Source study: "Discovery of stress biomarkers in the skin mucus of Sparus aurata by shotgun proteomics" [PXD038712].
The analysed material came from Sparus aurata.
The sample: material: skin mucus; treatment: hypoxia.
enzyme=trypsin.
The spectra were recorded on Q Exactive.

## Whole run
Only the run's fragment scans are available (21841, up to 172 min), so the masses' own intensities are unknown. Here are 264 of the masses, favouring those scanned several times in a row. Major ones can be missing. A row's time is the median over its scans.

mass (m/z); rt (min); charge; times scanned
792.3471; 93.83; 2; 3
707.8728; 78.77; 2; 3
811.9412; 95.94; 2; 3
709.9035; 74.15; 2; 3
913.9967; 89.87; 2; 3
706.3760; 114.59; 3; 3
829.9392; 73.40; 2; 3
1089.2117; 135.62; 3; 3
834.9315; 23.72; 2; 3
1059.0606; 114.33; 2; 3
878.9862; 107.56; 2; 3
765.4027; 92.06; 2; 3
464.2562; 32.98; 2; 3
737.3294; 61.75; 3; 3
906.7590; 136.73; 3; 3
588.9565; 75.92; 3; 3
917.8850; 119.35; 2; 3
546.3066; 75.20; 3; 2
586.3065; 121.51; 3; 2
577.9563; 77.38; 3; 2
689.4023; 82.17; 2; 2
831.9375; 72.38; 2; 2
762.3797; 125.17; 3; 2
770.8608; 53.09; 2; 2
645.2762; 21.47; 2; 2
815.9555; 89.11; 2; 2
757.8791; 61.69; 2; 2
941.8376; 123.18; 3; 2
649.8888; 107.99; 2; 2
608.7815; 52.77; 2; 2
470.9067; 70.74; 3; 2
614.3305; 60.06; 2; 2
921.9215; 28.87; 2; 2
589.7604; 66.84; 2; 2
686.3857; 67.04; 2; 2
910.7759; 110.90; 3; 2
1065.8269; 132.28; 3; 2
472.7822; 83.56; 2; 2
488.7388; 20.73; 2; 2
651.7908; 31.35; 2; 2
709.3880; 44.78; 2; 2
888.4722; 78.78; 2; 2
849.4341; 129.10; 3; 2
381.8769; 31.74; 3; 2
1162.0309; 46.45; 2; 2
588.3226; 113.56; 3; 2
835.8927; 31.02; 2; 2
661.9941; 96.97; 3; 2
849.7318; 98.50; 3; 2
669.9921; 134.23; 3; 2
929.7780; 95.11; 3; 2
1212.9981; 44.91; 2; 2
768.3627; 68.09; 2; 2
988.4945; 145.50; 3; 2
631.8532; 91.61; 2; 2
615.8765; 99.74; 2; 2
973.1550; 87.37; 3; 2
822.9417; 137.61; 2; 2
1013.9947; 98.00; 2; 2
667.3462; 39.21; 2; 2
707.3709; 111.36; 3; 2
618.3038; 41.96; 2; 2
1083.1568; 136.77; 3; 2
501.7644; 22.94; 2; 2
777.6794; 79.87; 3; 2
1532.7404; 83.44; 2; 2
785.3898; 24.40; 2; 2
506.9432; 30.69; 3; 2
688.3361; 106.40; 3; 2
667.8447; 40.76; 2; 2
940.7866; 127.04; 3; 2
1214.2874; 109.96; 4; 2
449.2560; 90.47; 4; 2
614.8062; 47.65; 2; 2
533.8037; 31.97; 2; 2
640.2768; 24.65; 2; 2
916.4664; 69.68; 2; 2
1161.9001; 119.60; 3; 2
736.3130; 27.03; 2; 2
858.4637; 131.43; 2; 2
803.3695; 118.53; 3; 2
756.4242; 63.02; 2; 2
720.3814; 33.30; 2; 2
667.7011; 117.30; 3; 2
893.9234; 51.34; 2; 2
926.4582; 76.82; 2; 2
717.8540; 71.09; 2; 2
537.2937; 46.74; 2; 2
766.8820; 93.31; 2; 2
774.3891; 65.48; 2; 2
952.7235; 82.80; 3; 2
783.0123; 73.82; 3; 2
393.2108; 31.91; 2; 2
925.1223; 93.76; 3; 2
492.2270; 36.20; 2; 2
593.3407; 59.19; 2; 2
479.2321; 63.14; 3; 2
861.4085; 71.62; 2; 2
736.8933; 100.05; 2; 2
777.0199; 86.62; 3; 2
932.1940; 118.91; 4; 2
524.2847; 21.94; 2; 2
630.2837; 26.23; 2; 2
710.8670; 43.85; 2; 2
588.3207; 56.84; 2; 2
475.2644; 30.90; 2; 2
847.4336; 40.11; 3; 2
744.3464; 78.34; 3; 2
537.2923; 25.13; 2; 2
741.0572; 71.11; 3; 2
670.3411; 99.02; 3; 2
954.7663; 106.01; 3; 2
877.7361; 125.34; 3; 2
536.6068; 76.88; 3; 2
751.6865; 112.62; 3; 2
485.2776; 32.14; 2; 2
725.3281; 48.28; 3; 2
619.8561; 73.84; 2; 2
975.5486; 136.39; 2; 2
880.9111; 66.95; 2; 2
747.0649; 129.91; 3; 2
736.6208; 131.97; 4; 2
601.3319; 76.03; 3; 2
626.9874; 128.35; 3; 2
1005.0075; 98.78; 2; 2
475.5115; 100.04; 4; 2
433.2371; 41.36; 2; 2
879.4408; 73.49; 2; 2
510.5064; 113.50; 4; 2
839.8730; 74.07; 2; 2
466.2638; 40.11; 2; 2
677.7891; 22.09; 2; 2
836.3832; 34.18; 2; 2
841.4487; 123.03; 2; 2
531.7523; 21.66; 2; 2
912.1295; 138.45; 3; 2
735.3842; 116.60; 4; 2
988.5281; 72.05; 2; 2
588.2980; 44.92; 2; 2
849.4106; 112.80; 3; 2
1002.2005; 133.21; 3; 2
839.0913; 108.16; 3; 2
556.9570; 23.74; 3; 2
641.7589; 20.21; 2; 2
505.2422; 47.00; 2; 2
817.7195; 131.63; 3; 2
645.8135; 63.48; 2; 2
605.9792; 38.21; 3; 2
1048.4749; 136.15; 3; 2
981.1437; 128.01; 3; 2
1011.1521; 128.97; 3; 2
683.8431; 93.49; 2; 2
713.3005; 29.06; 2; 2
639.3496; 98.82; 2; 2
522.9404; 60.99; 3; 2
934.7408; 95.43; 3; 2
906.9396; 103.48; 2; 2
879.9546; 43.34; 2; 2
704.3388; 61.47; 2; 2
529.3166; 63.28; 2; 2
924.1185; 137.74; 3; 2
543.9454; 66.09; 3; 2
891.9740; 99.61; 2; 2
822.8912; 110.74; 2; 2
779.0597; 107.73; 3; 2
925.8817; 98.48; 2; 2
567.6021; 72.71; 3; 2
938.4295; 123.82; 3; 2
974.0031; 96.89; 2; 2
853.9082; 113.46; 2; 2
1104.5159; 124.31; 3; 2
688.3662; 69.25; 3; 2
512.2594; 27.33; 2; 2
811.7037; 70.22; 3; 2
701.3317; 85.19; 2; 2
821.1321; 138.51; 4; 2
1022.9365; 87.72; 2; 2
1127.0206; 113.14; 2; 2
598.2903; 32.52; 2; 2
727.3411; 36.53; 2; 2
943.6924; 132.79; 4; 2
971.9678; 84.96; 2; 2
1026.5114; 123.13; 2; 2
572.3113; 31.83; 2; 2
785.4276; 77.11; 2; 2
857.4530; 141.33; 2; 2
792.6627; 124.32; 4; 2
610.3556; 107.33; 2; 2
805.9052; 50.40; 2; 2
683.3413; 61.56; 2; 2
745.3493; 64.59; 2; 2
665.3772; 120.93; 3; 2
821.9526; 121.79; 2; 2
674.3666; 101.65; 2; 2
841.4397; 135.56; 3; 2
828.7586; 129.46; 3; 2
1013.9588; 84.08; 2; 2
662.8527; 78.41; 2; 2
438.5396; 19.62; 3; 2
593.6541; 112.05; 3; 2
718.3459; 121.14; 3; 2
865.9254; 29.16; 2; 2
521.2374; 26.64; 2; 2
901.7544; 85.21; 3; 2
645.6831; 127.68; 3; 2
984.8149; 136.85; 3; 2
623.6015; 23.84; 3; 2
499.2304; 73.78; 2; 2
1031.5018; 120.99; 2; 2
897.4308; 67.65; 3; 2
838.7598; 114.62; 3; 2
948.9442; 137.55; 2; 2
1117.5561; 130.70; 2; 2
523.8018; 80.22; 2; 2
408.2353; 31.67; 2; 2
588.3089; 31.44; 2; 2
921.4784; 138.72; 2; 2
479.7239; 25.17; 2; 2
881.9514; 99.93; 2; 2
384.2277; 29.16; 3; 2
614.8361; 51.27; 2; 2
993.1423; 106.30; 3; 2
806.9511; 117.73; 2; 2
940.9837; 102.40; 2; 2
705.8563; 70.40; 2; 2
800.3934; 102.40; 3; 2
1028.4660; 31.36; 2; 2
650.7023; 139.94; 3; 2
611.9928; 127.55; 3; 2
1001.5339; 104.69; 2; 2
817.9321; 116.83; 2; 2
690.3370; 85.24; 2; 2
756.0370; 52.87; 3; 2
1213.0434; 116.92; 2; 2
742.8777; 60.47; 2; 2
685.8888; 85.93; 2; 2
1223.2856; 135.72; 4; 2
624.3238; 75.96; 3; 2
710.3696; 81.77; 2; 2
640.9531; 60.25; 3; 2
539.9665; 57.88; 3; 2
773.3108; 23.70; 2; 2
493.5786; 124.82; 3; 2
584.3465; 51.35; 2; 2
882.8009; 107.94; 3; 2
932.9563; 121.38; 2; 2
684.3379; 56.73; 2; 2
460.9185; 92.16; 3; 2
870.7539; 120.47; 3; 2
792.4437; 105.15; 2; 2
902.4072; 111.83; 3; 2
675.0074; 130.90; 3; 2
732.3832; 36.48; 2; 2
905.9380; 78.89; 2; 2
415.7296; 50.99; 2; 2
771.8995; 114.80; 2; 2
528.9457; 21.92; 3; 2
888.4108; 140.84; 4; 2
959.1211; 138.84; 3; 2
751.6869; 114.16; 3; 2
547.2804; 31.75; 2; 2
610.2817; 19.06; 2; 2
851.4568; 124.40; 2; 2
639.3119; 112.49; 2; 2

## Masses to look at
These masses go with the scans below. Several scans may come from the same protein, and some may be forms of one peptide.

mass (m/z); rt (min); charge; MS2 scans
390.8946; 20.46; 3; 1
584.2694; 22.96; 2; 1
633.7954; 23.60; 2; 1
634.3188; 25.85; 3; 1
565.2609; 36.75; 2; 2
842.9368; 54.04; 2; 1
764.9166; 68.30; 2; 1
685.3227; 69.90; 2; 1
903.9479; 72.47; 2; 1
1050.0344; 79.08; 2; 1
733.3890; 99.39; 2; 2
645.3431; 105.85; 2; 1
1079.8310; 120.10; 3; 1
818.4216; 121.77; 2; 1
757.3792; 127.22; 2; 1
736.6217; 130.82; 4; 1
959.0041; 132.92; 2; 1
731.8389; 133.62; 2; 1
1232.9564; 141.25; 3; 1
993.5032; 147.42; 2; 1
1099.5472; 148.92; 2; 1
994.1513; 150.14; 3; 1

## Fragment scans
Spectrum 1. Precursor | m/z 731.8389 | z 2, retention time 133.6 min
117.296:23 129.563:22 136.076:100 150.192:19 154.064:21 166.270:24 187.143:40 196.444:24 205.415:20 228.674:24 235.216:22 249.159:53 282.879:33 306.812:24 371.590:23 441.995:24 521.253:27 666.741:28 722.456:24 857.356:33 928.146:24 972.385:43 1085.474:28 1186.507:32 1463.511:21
Best candidate: YLTLDSMDAMFR
Reliability: 0.90
Explained peaks: imm(Y) = 136.076; a2 = 249.159; y7 = 857.356; y8 = 972.385; y9 = 1085.474; y10 = 1186.507

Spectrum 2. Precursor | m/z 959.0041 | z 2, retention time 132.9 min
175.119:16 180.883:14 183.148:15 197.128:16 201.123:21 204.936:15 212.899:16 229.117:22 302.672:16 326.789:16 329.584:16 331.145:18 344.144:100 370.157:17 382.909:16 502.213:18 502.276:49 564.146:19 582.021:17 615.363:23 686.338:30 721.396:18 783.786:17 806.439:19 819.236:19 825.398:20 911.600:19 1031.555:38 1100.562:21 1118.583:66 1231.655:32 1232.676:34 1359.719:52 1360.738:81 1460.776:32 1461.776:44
Best candidate: IDDLTGALSSLSELHAFK
Reliability: 0.99
Explained peaks: a2 = 201.123; b2 = 229.117; b3 = 344.144; y4 = 502.276; y5 = 615.363; b7 = 686.338; y9 = 1031.555; y10-18 = 1100.562; y10 = 1118.583; y11 = 1231.655; y13 = 1359.719; y14 = 1460.776; y14 isotope = 1461.776

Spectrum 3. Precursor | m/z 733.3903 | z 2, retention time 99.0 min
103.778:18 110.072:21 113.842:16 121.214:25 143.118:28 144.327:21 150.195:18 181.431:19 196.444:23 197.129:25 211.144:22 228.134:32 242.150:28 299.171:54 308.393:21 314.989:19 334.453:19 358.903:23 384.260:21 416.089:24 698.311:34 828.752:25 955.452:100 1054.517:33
Best candidate: AAVGLVGSLYQMEK
Reliability: 0.90
Explained peaks: AVG internal = 228.134; b3 = 242.150; b4 = 299.171; y5 = 698.311; y8 = 955.452; y9 = 1054.517

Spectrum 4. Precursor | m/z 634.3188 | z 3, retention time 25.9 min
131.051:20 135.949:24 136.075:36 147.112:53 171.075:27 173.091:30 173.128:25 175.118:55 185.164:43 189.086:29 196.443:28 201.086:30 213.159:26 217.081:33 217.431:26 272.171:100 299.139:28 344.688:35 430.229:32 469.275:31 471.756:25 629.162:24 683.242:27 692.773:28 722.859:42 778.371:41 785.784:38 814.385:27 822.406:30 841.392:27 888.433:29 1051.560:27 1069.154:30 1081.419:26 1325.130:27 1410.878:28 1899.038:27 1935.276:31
Best candidate: unidentified

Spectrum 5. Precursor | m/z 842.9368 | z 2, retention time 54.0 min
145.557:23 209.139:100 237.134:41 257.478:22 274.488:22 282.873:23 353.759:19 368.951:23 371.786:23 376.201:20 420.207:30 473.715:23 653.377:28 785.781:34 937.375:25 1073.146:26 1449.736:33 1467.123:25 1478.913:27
Best candidate: HVVGFLGGSPSQVSEGK
Reliability: 0.60
Explained peaks: a2 = 209.139; b2 = 237.134; y4 = 420.207; b6 = 653.377

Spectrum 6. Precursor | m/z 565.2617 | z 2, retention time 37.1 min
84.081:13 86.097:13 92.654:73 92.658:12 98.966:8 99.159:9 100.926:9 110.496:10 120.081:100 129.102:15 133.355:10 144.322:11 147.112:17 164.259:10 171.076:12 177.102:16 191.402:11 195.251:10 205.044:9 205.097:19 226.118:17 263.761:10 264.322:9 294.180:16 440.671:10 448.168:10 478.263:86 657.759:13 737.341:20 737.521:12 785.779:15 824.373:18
Best candidate: FGTSGSDPSFK
Reliability: 0.99
Explained peaks: imm(K-17) = 84.081; imm(F) = 120.081; y1-18 = 129.102; y1 = 147.112; a2 = 177.102; b2 = 205.097; y2 = 294.180; y4 = 478.263; y7 = 737.341; y8 = 824.373

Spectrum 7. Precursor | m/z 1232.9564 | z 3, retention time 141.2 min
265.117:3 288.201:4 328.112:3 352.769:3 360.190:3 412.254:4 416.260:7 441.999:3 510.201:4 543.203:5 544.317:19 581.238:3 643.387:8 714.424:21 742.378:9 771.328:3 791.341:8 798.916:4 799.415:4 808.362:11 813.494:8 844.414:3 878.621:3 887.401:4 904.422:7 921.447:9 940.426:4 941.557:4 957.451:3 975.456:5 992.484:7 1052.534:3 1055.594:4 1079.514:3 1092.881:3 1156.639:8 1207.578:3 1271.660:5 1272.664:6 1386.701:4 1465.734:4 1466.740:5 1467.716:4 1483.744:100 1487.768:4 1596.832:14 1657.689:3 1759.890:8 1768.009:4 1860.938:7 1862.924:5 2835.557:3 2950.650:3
Best candidate: MSQYANLLASQGSLSTAITYLPDN[Deamidated]TNQVAVQQLR
Reliability: 0.99
Explained peaks: TY internal = 265.117; y2 = 288.201; PDN[Deamidated] internal = 328.112; ANLL internal = 412.254; y3 = 416.260; b4 = 510.201; PDN[Deamidated]TN internal = 543.203; y4 = 544.317; b5 = 581.238; y5 = 643.387; y6 = 714.424; y13^2 = 742.378; b7-17 = 791.341; y14^2 = 798.916; y14^2 isotope = 799.415; b7 = 808.362; y7 = 813.494; b8-17 = 904.422; b8 = 921.447; y8 = 941.557; b9-17 = 975.456; b9 = 992.484; y9 = 1055.594; b10 = 1079.514; y10 = 1156.639; b11 = 1207.578; y11 = 1271.660; y11 isotope = 1272.664; y12 = 1386.701; y13-18 = 1465.734; y13-18 isotope = 1466.740; y13 = 1483.744; y14 = 1596.832; y15 = 1759.890; y16 = 1860.938

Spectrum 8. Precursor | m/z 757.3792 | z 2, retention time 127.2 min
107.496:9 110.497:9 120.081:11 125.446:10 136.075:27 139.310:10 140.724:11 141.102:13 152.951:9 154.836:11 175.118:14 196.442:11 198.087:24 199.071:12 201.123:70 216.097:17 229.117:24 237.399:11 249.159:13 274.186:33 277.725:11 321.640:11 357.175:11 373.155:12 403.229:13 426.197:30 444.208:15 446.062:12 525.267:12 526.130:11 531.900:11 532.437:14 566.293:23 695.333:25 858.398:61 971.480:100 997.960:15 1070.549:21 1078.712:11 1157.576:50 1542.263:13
Best candidate: DLQSVLYEYEVR
Reliability: 0.99
Explained peaks: imm(Y) = 136.075; y1 = 175.118; QS-18 internal = 198.087; a2 = 201.123; QS internal = 216.097; b2 = 229.117; y2 = 274.186; b3 = 357.175; y3 = 403.229; b4-18 = 426.197; b4 = 444.208; b5-18 = 525.267; y4 = 566.293; y5 = 695.333; y6 = 858.398; y7 = 971.480; y8 = 1070.549; y9 = 1157.576

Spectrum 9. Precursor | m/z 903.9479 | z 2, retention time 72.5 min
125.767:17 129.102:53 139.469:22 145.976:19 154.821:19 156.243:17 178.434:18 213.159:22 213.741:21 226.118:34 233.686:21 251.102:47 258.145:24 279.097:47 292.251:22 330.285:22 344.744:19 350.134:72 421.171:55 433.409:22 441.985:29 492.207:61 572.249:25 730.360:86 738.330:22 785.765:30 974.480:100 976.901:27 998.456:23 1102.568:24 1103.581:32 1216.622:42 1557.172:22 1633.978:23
Best candidate: DYAAAVNKPFPEIDEK
Reliability: 0.99
Explained peaks: y1-18 = 129.102; a2 = 251.102; y2-18 = 258.145; b2 = 279.097; b3 = 350.134; b4 = 421.171; b5 = 492.207; y6 = 730.360; y8 = 974.480; y9 = 1102.568; y10 = 1216.622

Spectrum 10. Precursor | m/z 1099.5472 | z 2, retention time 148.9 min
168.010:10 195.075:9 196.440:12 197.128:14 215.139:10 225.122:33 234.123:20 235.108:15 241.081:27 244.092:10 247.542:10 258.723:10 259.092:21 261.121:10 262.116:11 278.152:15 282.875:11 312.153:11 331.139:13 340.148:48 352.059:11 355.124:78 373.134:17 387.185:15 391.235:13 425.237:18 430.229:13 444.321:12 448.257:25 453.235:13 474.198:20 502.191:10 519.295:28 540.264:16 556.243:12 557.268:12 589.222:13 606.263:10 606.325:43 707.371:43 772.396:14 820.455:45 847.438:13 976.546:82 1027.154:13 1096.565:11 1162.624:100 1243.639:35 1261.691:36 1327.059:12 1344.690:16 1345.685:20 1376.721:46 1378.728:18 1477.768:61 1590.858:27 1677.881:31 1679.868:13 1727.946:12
Best candidate: EENFSLTDVWGVLTSAGIMK isolated at M+1
Reliability: 0.99
Explained peaks: LT-18 internal = 197.128; LT internal = 215.139; NF-28 internal = 234.123; FS internal = 235.108; b2-18 = 241.081; EN internal = 244.092; b2 = 259.092; NF internal = 262.116; y2 = 278.152; b3-18 = 355.124; b3 = 373.134; y3 = 391.235; y4 = 448.257; b4-18 = 502.191; y5 = 519.295; b5-18 = 589.222; y6 = 606.325; y7 = 707.371; y8 = 820.455; y10 = 976.546; y11 = 1162.624; y12 = 1261.691; y13 = 1376.721; y14 = 1477.768; y15 = 1590.858; y16 = 1677.881

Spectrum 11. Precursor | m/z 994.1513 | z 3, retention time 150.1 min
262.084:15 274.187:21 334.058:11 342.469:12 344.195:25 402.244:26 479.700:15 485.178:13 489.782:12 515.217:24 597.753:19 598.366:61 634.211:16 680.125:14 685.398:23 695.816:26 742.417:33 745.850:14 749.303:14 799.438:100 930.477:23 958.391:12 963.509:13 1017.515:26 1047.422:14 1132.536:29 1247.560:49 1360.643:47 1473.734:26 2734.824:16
Best candidate: C[Carbamidomethyl]TQDELAASAFLTVLLDDSMGGSPVQVR
Reliability: 0.99
Explained peaks: b2 = 262.084; y2 = 274.187; y3 = 402.244; y5 = 598.366; b5 = 634.211; y6 = 685.398; y7 = 742.417; y8 = 799.438; y9 = 930.477; b9-18 = 958.391; y10 = 1017.515; y11 = 1132.536; y12 = 1247.560; y13 = 1360.643; y14 = 1473.734

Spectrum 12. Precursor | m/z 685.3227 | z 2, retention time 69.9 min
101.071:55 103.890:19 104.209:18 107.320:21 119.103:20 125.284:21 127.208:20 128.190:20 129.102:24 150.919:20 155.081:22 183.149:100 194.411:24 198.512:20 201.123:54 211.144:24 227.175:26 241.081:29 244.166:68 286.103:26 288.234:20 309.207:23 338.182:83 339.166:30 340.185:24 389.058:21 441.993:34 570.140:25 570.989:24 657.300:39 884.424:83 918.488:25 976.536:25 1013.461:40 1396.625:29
Best candidate: EVQEGGLGFDYR
Reliability: 0.90
Explained peaks: imm(Q) = 101.071; a2 = 201.123; y2 = 338.182; b3-18 = 339.166; y5 = 657.300; y8 = 884.424; y9 = 1013.461

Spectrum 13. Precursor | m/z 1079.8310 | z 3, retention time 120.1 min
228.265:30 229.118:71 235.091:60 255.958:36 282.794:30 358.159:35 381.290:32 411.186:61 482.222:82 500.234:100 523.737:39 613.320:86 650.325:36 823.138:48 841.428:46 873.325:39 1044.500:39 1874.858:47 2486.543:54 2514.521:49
Best candidate: EVEAAIVELKPETMLDTQTDTNTTEDQTD
Reliability: 0.60
Explained peaks: b2 = 229.118; y2 = 235.091; b3 = 358.159; b4-18 = 411.186; b5-18 = 482.222; b5 = 500.234; b6 = 613.320; b8 = 841.428

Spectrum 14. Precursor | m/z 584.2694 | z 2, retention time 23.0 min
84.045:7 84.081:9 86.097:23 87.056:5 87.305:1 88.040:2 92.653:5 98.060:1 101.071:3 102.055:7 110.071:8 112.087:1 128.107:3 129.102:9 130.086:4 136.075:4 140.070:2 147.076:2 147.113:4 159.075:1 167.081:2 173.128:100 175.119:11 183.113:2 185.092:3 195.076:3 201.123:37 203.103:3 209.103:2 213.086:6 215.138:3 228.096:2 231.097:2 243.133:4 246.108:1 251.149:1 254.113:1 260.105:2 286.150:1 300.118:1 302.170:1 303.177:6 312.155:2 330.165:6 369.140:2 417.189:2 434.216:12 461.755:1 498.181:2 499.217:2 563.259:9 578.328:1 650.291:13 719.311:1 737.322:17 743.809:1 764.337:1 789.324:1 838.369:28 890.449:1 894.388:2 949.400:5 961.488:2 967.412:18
Best candidate: SLETSSEMQR
Reliability: 0.99
Explained peaks: imm(E-18) = 84.045; imm(L/I) = 86.097; imm(Q) = 101.071; imm(E) = 102.055; imm(R-17) = 112.087; a2 = 173.128; y1 = 175.119; b2-18 = 183.113; b2 = 201.123; ET-28 internal = 203.103; ET-18 internal = 213.086; LE-28 internal = 215.138; ET internal = 231.097; LE internal = 243.133; MQ internal = 260.105; y2-17 = 286.150; a3 = 302.170; y2 = 303.177; b3-18 = 312.155; b3 = 330.165; y3-17 = 417.189; y3 = 434.216; y4 = 563.259; y5 = 650.291; y6-18 = 719.311; y6 = 737.322; y7 = 838.369; y8-18 = 949.400; y8 = 967.412

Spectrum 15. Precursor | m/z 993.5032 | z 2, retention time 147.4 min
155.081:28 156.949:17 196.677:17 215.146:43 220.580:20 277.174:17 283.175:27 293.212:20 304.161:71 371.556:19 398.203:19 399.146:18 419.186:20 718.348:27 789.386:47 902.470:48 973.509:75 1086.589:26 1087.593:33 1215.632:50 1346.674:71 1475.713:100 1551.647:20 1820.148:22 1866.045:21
Best candidate: LSGPGVEMELALAWLDER
Reliability: 0.99
Explained peaks: GP internal = 155.081; y2 = 304.161; y3 = 419.186; y5 = 718.348; y6 = 789.386; y7 = 902.470; y8 = 973.509; y9 = 1086.589; y9 isotope = 1087.593; y10 = 1215.632; y11 = 1346.674; y12 = 1475.713

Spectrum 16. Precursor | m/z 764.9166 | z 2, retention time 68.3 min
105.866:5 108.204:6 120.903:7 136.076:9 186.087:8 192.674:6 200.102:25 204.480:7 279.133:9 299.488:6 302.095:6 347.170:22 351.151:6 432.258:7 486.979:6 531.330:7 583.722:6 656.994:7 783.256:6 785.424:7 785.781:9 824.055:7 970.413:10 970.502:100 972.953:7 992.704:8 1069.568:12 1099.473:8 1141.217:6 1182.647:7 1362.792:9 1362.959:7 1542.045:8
Best candidate: AQFLVPVTAQGQNR
Reliability: 0.90
Explained peaks: QG internal = 186.087; b2 = 200.102; b3 = 347.170; y9 = 970.502; y10 = 1069.568; y11 = 1182.647

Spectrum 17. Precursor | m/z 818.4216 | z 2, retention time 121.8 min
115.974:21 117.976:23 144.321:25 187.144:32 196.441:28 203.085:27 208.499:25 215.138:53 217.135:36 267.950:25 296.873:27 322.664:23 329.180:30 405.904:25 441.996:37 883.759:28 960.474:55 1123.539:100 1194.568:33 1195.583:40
Best candidate: TLNLAYSSIFSTYR
Reliability: 0.90
Explained peaks: a2 = 187.144; b2 = 215.138; b3 = 329.180; y8 = 960.474; y9 = 1123.539; y10 = 1194.568

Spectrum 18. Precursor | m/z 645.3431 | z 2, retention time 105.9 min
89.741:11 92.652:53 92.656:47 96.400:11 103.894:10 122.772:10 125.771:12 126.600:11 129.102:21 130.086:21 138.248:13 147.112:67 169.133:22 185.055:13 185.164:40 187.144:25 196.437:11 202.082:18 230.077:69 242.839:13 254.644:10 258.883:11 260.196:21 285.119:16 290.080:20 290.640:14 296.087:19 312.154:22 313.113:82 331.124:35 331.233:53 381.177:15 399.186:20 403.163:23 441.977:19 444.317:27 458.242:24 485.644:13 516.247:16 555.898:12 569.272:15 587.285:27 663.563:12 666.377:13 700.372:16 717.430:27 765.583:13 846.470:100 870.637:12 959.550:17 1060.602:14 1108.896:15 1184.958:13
Best candidate: DNTIEC[Carbamidomethyl]IIAIK
Reliability: 0.99
Explained peaks: y1-18 = 129.102; y1-17 = 130.086; y1 = 147.112; a2 = 202.082; b2 = 230.077; y2 = 260.196; EC[Carbamidomethyl] internal = 290.080; b3-18 = 313.113; b3 = 331.124; y3 = 331.233; IEC[Carbamidomethyl] internal = 403.163; y4 = 444.317; C[Carbamidomethyl]IIA internal = 458.242; IEC[Carbamidomethyl]I internal = 516.247; y6 = 717.430; y7 = 846.470; y8 = 959.550; y9 = 1060.602

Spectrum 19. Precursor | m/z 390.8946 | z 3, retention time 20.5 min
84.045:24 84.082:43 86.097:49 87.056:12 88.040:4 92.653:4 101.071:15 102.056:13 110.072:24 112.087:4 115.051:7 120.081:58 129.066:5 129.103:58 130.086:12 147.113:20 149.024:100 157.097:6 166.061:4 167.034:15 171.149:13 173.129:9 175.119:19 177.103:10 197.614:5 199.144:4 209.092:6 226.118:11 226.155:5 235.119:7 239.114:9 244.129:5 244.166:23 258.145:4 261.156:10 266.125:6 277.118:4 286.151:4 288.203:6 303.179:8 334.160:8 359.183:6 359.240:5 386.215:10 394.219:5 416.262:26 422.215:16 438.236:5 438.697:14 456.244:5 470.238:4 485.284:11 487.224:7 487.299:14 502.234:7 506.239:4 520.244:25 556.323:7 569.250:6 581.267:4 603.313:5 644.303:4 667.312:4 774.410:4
Best candidate: RQTVAQAIQR
Reliability: 0.99
Explained peaks: imm(Q-17) = 84.045; imm(L/I) = 86.097; imm(Q) = 101.071; imm(R-17) = 112.087; y1 = 175.119; y2-17 = 286.151; y2 = 303.179; b3 = 386.215; y3 = 416.262; b4 = 485.284; y4 = 487.299; b5 = 556.323

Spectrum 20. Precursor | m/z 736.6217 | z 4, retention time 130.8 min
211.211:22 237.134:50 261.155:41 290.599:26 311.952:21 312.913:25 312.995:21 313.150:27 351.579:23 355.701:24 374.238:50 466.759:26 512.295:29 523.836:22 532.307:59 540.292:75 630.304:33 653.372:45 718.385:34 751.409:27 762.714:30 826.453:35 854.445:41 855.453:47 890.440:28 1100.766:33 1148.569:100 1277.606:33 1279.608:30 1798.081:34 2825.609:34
Best candidate: HVVGFLGGSPSQVSEGKEPADFWSALGGK
Reliability: 0.90
Explained peaks: b2 = 237.134; y3 = 261.155; PSQ internal = 313.150; b7^2 = 355.701; y4 = 374.238; a5 = 512.295; y6 = 532.307; b5 = 540.292; y12-18^2 = 630.304; b6 = 653.372; y7 = 718.385; a9 = 826.453; b9 = 854.445; y11 = 1148.569; y12 = 1277.606

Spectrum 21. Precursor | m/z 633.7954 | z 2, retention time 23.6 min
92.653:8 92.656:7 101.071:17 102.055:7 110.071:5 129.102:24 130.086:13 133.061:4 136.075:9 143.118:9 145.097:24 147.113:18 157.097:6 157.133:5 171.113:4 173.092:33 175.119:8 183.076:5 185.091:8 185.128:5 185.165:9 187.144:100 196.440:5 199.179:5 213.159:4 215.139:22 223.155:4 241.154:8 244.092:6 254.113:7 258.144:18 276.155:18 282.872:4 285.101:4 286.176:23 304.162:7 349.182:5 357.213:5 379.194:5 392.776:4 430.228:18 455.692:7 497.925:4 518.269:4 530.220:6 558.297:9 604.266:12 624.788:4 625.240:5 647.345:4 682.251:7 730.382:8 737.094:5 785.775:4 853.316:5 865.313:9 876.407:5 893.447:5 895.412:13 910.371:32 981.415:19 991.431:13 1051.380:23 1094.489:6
Best candidate: TAIAPSTPDDEK with a sodium ion in place of a proton (+21.982 Da) (unlocalised)
Reliability: 0.90
Explained peaks: imm(E) = 102.055; y1-18 = 129.102; y1-17 = 130.086; a2 = 145.097; y1 = 147.113; b2 = 173.092; y2-18 = 258.144; y2 = 276.155; b3 = 286.176; b4 = 357.213; y8^2 = 455.692; parent-18^2 = 624.788; y5 = 625.240; b9 = 876.407; y8 = 910.371; y9 = 981.415; b10 = 991.431; y10 = 1094.489

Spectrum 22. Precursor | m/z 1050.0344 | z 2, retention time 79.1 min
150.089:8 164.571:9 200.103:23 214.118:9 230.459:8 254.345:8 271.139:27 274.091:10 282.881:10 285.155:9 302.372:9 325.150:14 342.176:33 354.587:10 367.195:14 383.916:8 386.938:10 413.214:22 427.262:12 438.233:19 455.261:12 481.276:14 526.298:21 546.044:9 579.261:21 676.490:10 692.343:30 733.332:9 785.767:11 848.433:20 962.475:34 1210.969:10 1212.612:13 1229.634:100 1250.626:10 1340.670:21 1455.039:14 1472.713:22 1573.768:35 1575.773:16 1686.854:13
Best candidate: AAAQALTDQPAVNGVIDDTTK
Reliability: 0.99
Explained peaks: AQ internal = 200.103; b3 = 214.118; AAQ internal = 271.139; AVN internal = 285.155; b4-17 = 325.150; b4 = 342.176; b5 = 413.214; b6 = 526.298; y5 = 579.261; y6 = 692.343; y8 = 848.433; y9 = 962.475; y12-17 = 1212.612; y12 = 1229.634; y13-17 = 1340.670; y14 = 1472.713; y15 = 1573.768; y16 = 1686.854

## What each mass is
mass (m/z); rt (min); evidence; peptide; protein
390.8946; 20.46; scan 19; RQTVAQAIQR; Envoplakin-like (A0A671TZM8)
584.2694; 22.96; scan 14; SLETSSEMQR; Envoplakin-like (A0A671TZM8)
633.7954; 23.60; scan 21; TAIAPSTPDDEK and a sodium ion in place of a proton (+21.982 Da), position not fixed by the fragments; scinlb
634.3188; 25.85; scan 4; not assigned; -
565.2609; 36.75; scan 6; FGTSGSDPSFK; Serotransferrin (F2YLA1)
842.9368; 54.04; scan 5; HVVGFLGGSPSQVSEGK (uncertain); scinlb, if the peptide is right
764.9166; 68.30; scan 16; AQFLVPVTAQGQNR; SAE1
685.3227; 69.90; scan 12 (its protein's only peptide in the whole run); EVQEGGLGFDYR; GBE1 (rests on one peptide)
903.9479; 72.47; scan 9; DYAAAVNKPFPEIDEK; Cytosolic phospholipase A2 gamma-like (A0A671V3Z8)
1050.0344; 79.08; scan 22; AAAQALTDQPAVNGVIDDTTK; DLST
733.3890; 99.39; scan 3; AAVGLVGSLYQMEK; a variant or close relative of Cytosolic phospholipase A2 gamma-like (A0A671V3Z8)
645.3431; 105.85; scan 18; DNTIEC[Carbamidomethyl]IIAIK; Serotransferrin (F2YLA1)
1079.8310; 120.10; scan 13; EVEAAIVELKPETMLDTQTDTNTTEDQTD (uncertain); G3BP1, if the peptide is right
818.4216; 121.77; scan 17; TLNLAYSSIFSTYR; CYFIP1
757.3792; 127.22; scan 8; DLQSVLYEYEVR; Envoplakin-like (A0A671TZM8)
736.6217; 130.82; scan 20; HVVGFLGGSPSQVSEGKEPADFWSALGGK; scinlb
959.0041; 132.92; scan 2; IDDLTGALSSLSELHAFK; Alpha-2 globin (Q19LH2)
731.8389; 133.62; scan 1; YLTLDSMDAMFR; CYFIP1
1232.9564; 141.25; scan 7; MSQYANLLASQGSLSTAITYLPDN[Deamidated]TNQVAVQQLR; SEC31A
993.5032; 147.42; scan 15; LSGPGVEMELALAWLDER; Cytosolic phospholipase A2 gamma-like (A0A671V3Z8)
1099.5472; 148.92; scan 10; EENFSLTDVWGVLTSAGIMK isolated at M+1; Cytosolic phospholipase A2 gamma-like (A0A671V3Z8)
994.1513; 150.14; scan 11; C[Carbamidomethyl]TQDELAASAFLTVLLDDSMGGSPVQVR; scinlb

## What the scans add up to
- Scans 1 and 17: 2 peptides of Cytoplasmic FMR1-interacting protein (CYFIP1, A0A671VVB8). These scans cover residues 815-826 and 893-906 of its 1253 residues.
- Scans 3, 9, 10 and 15: 4 peptides of Cytosolic phospholipase A2 gamma-like (LOC115595921, A0A671V3Z8) or of its close relatives.
- Scans 6 and 18: 2 peptides of Serotransferrin (Tf, F2YLA1). These scans cover residues 53-63 and 615-625 of its 691 residues.
- Scans 8, 14 and 19: 3 peptides of Envoplakin-like (LOC115575925, A0A671TZM8). These scans cover residues 487-498, 530-539 and 1304-1313 of its 1709 residues.
- Scans 11, 20 and 21: 3 peptides of Scinderin like b (scinlb, A0A671XSP4). These scans cover residues 233-244, 453-480 and 575-603 of its 731 residues. Scan 5 may belong here too.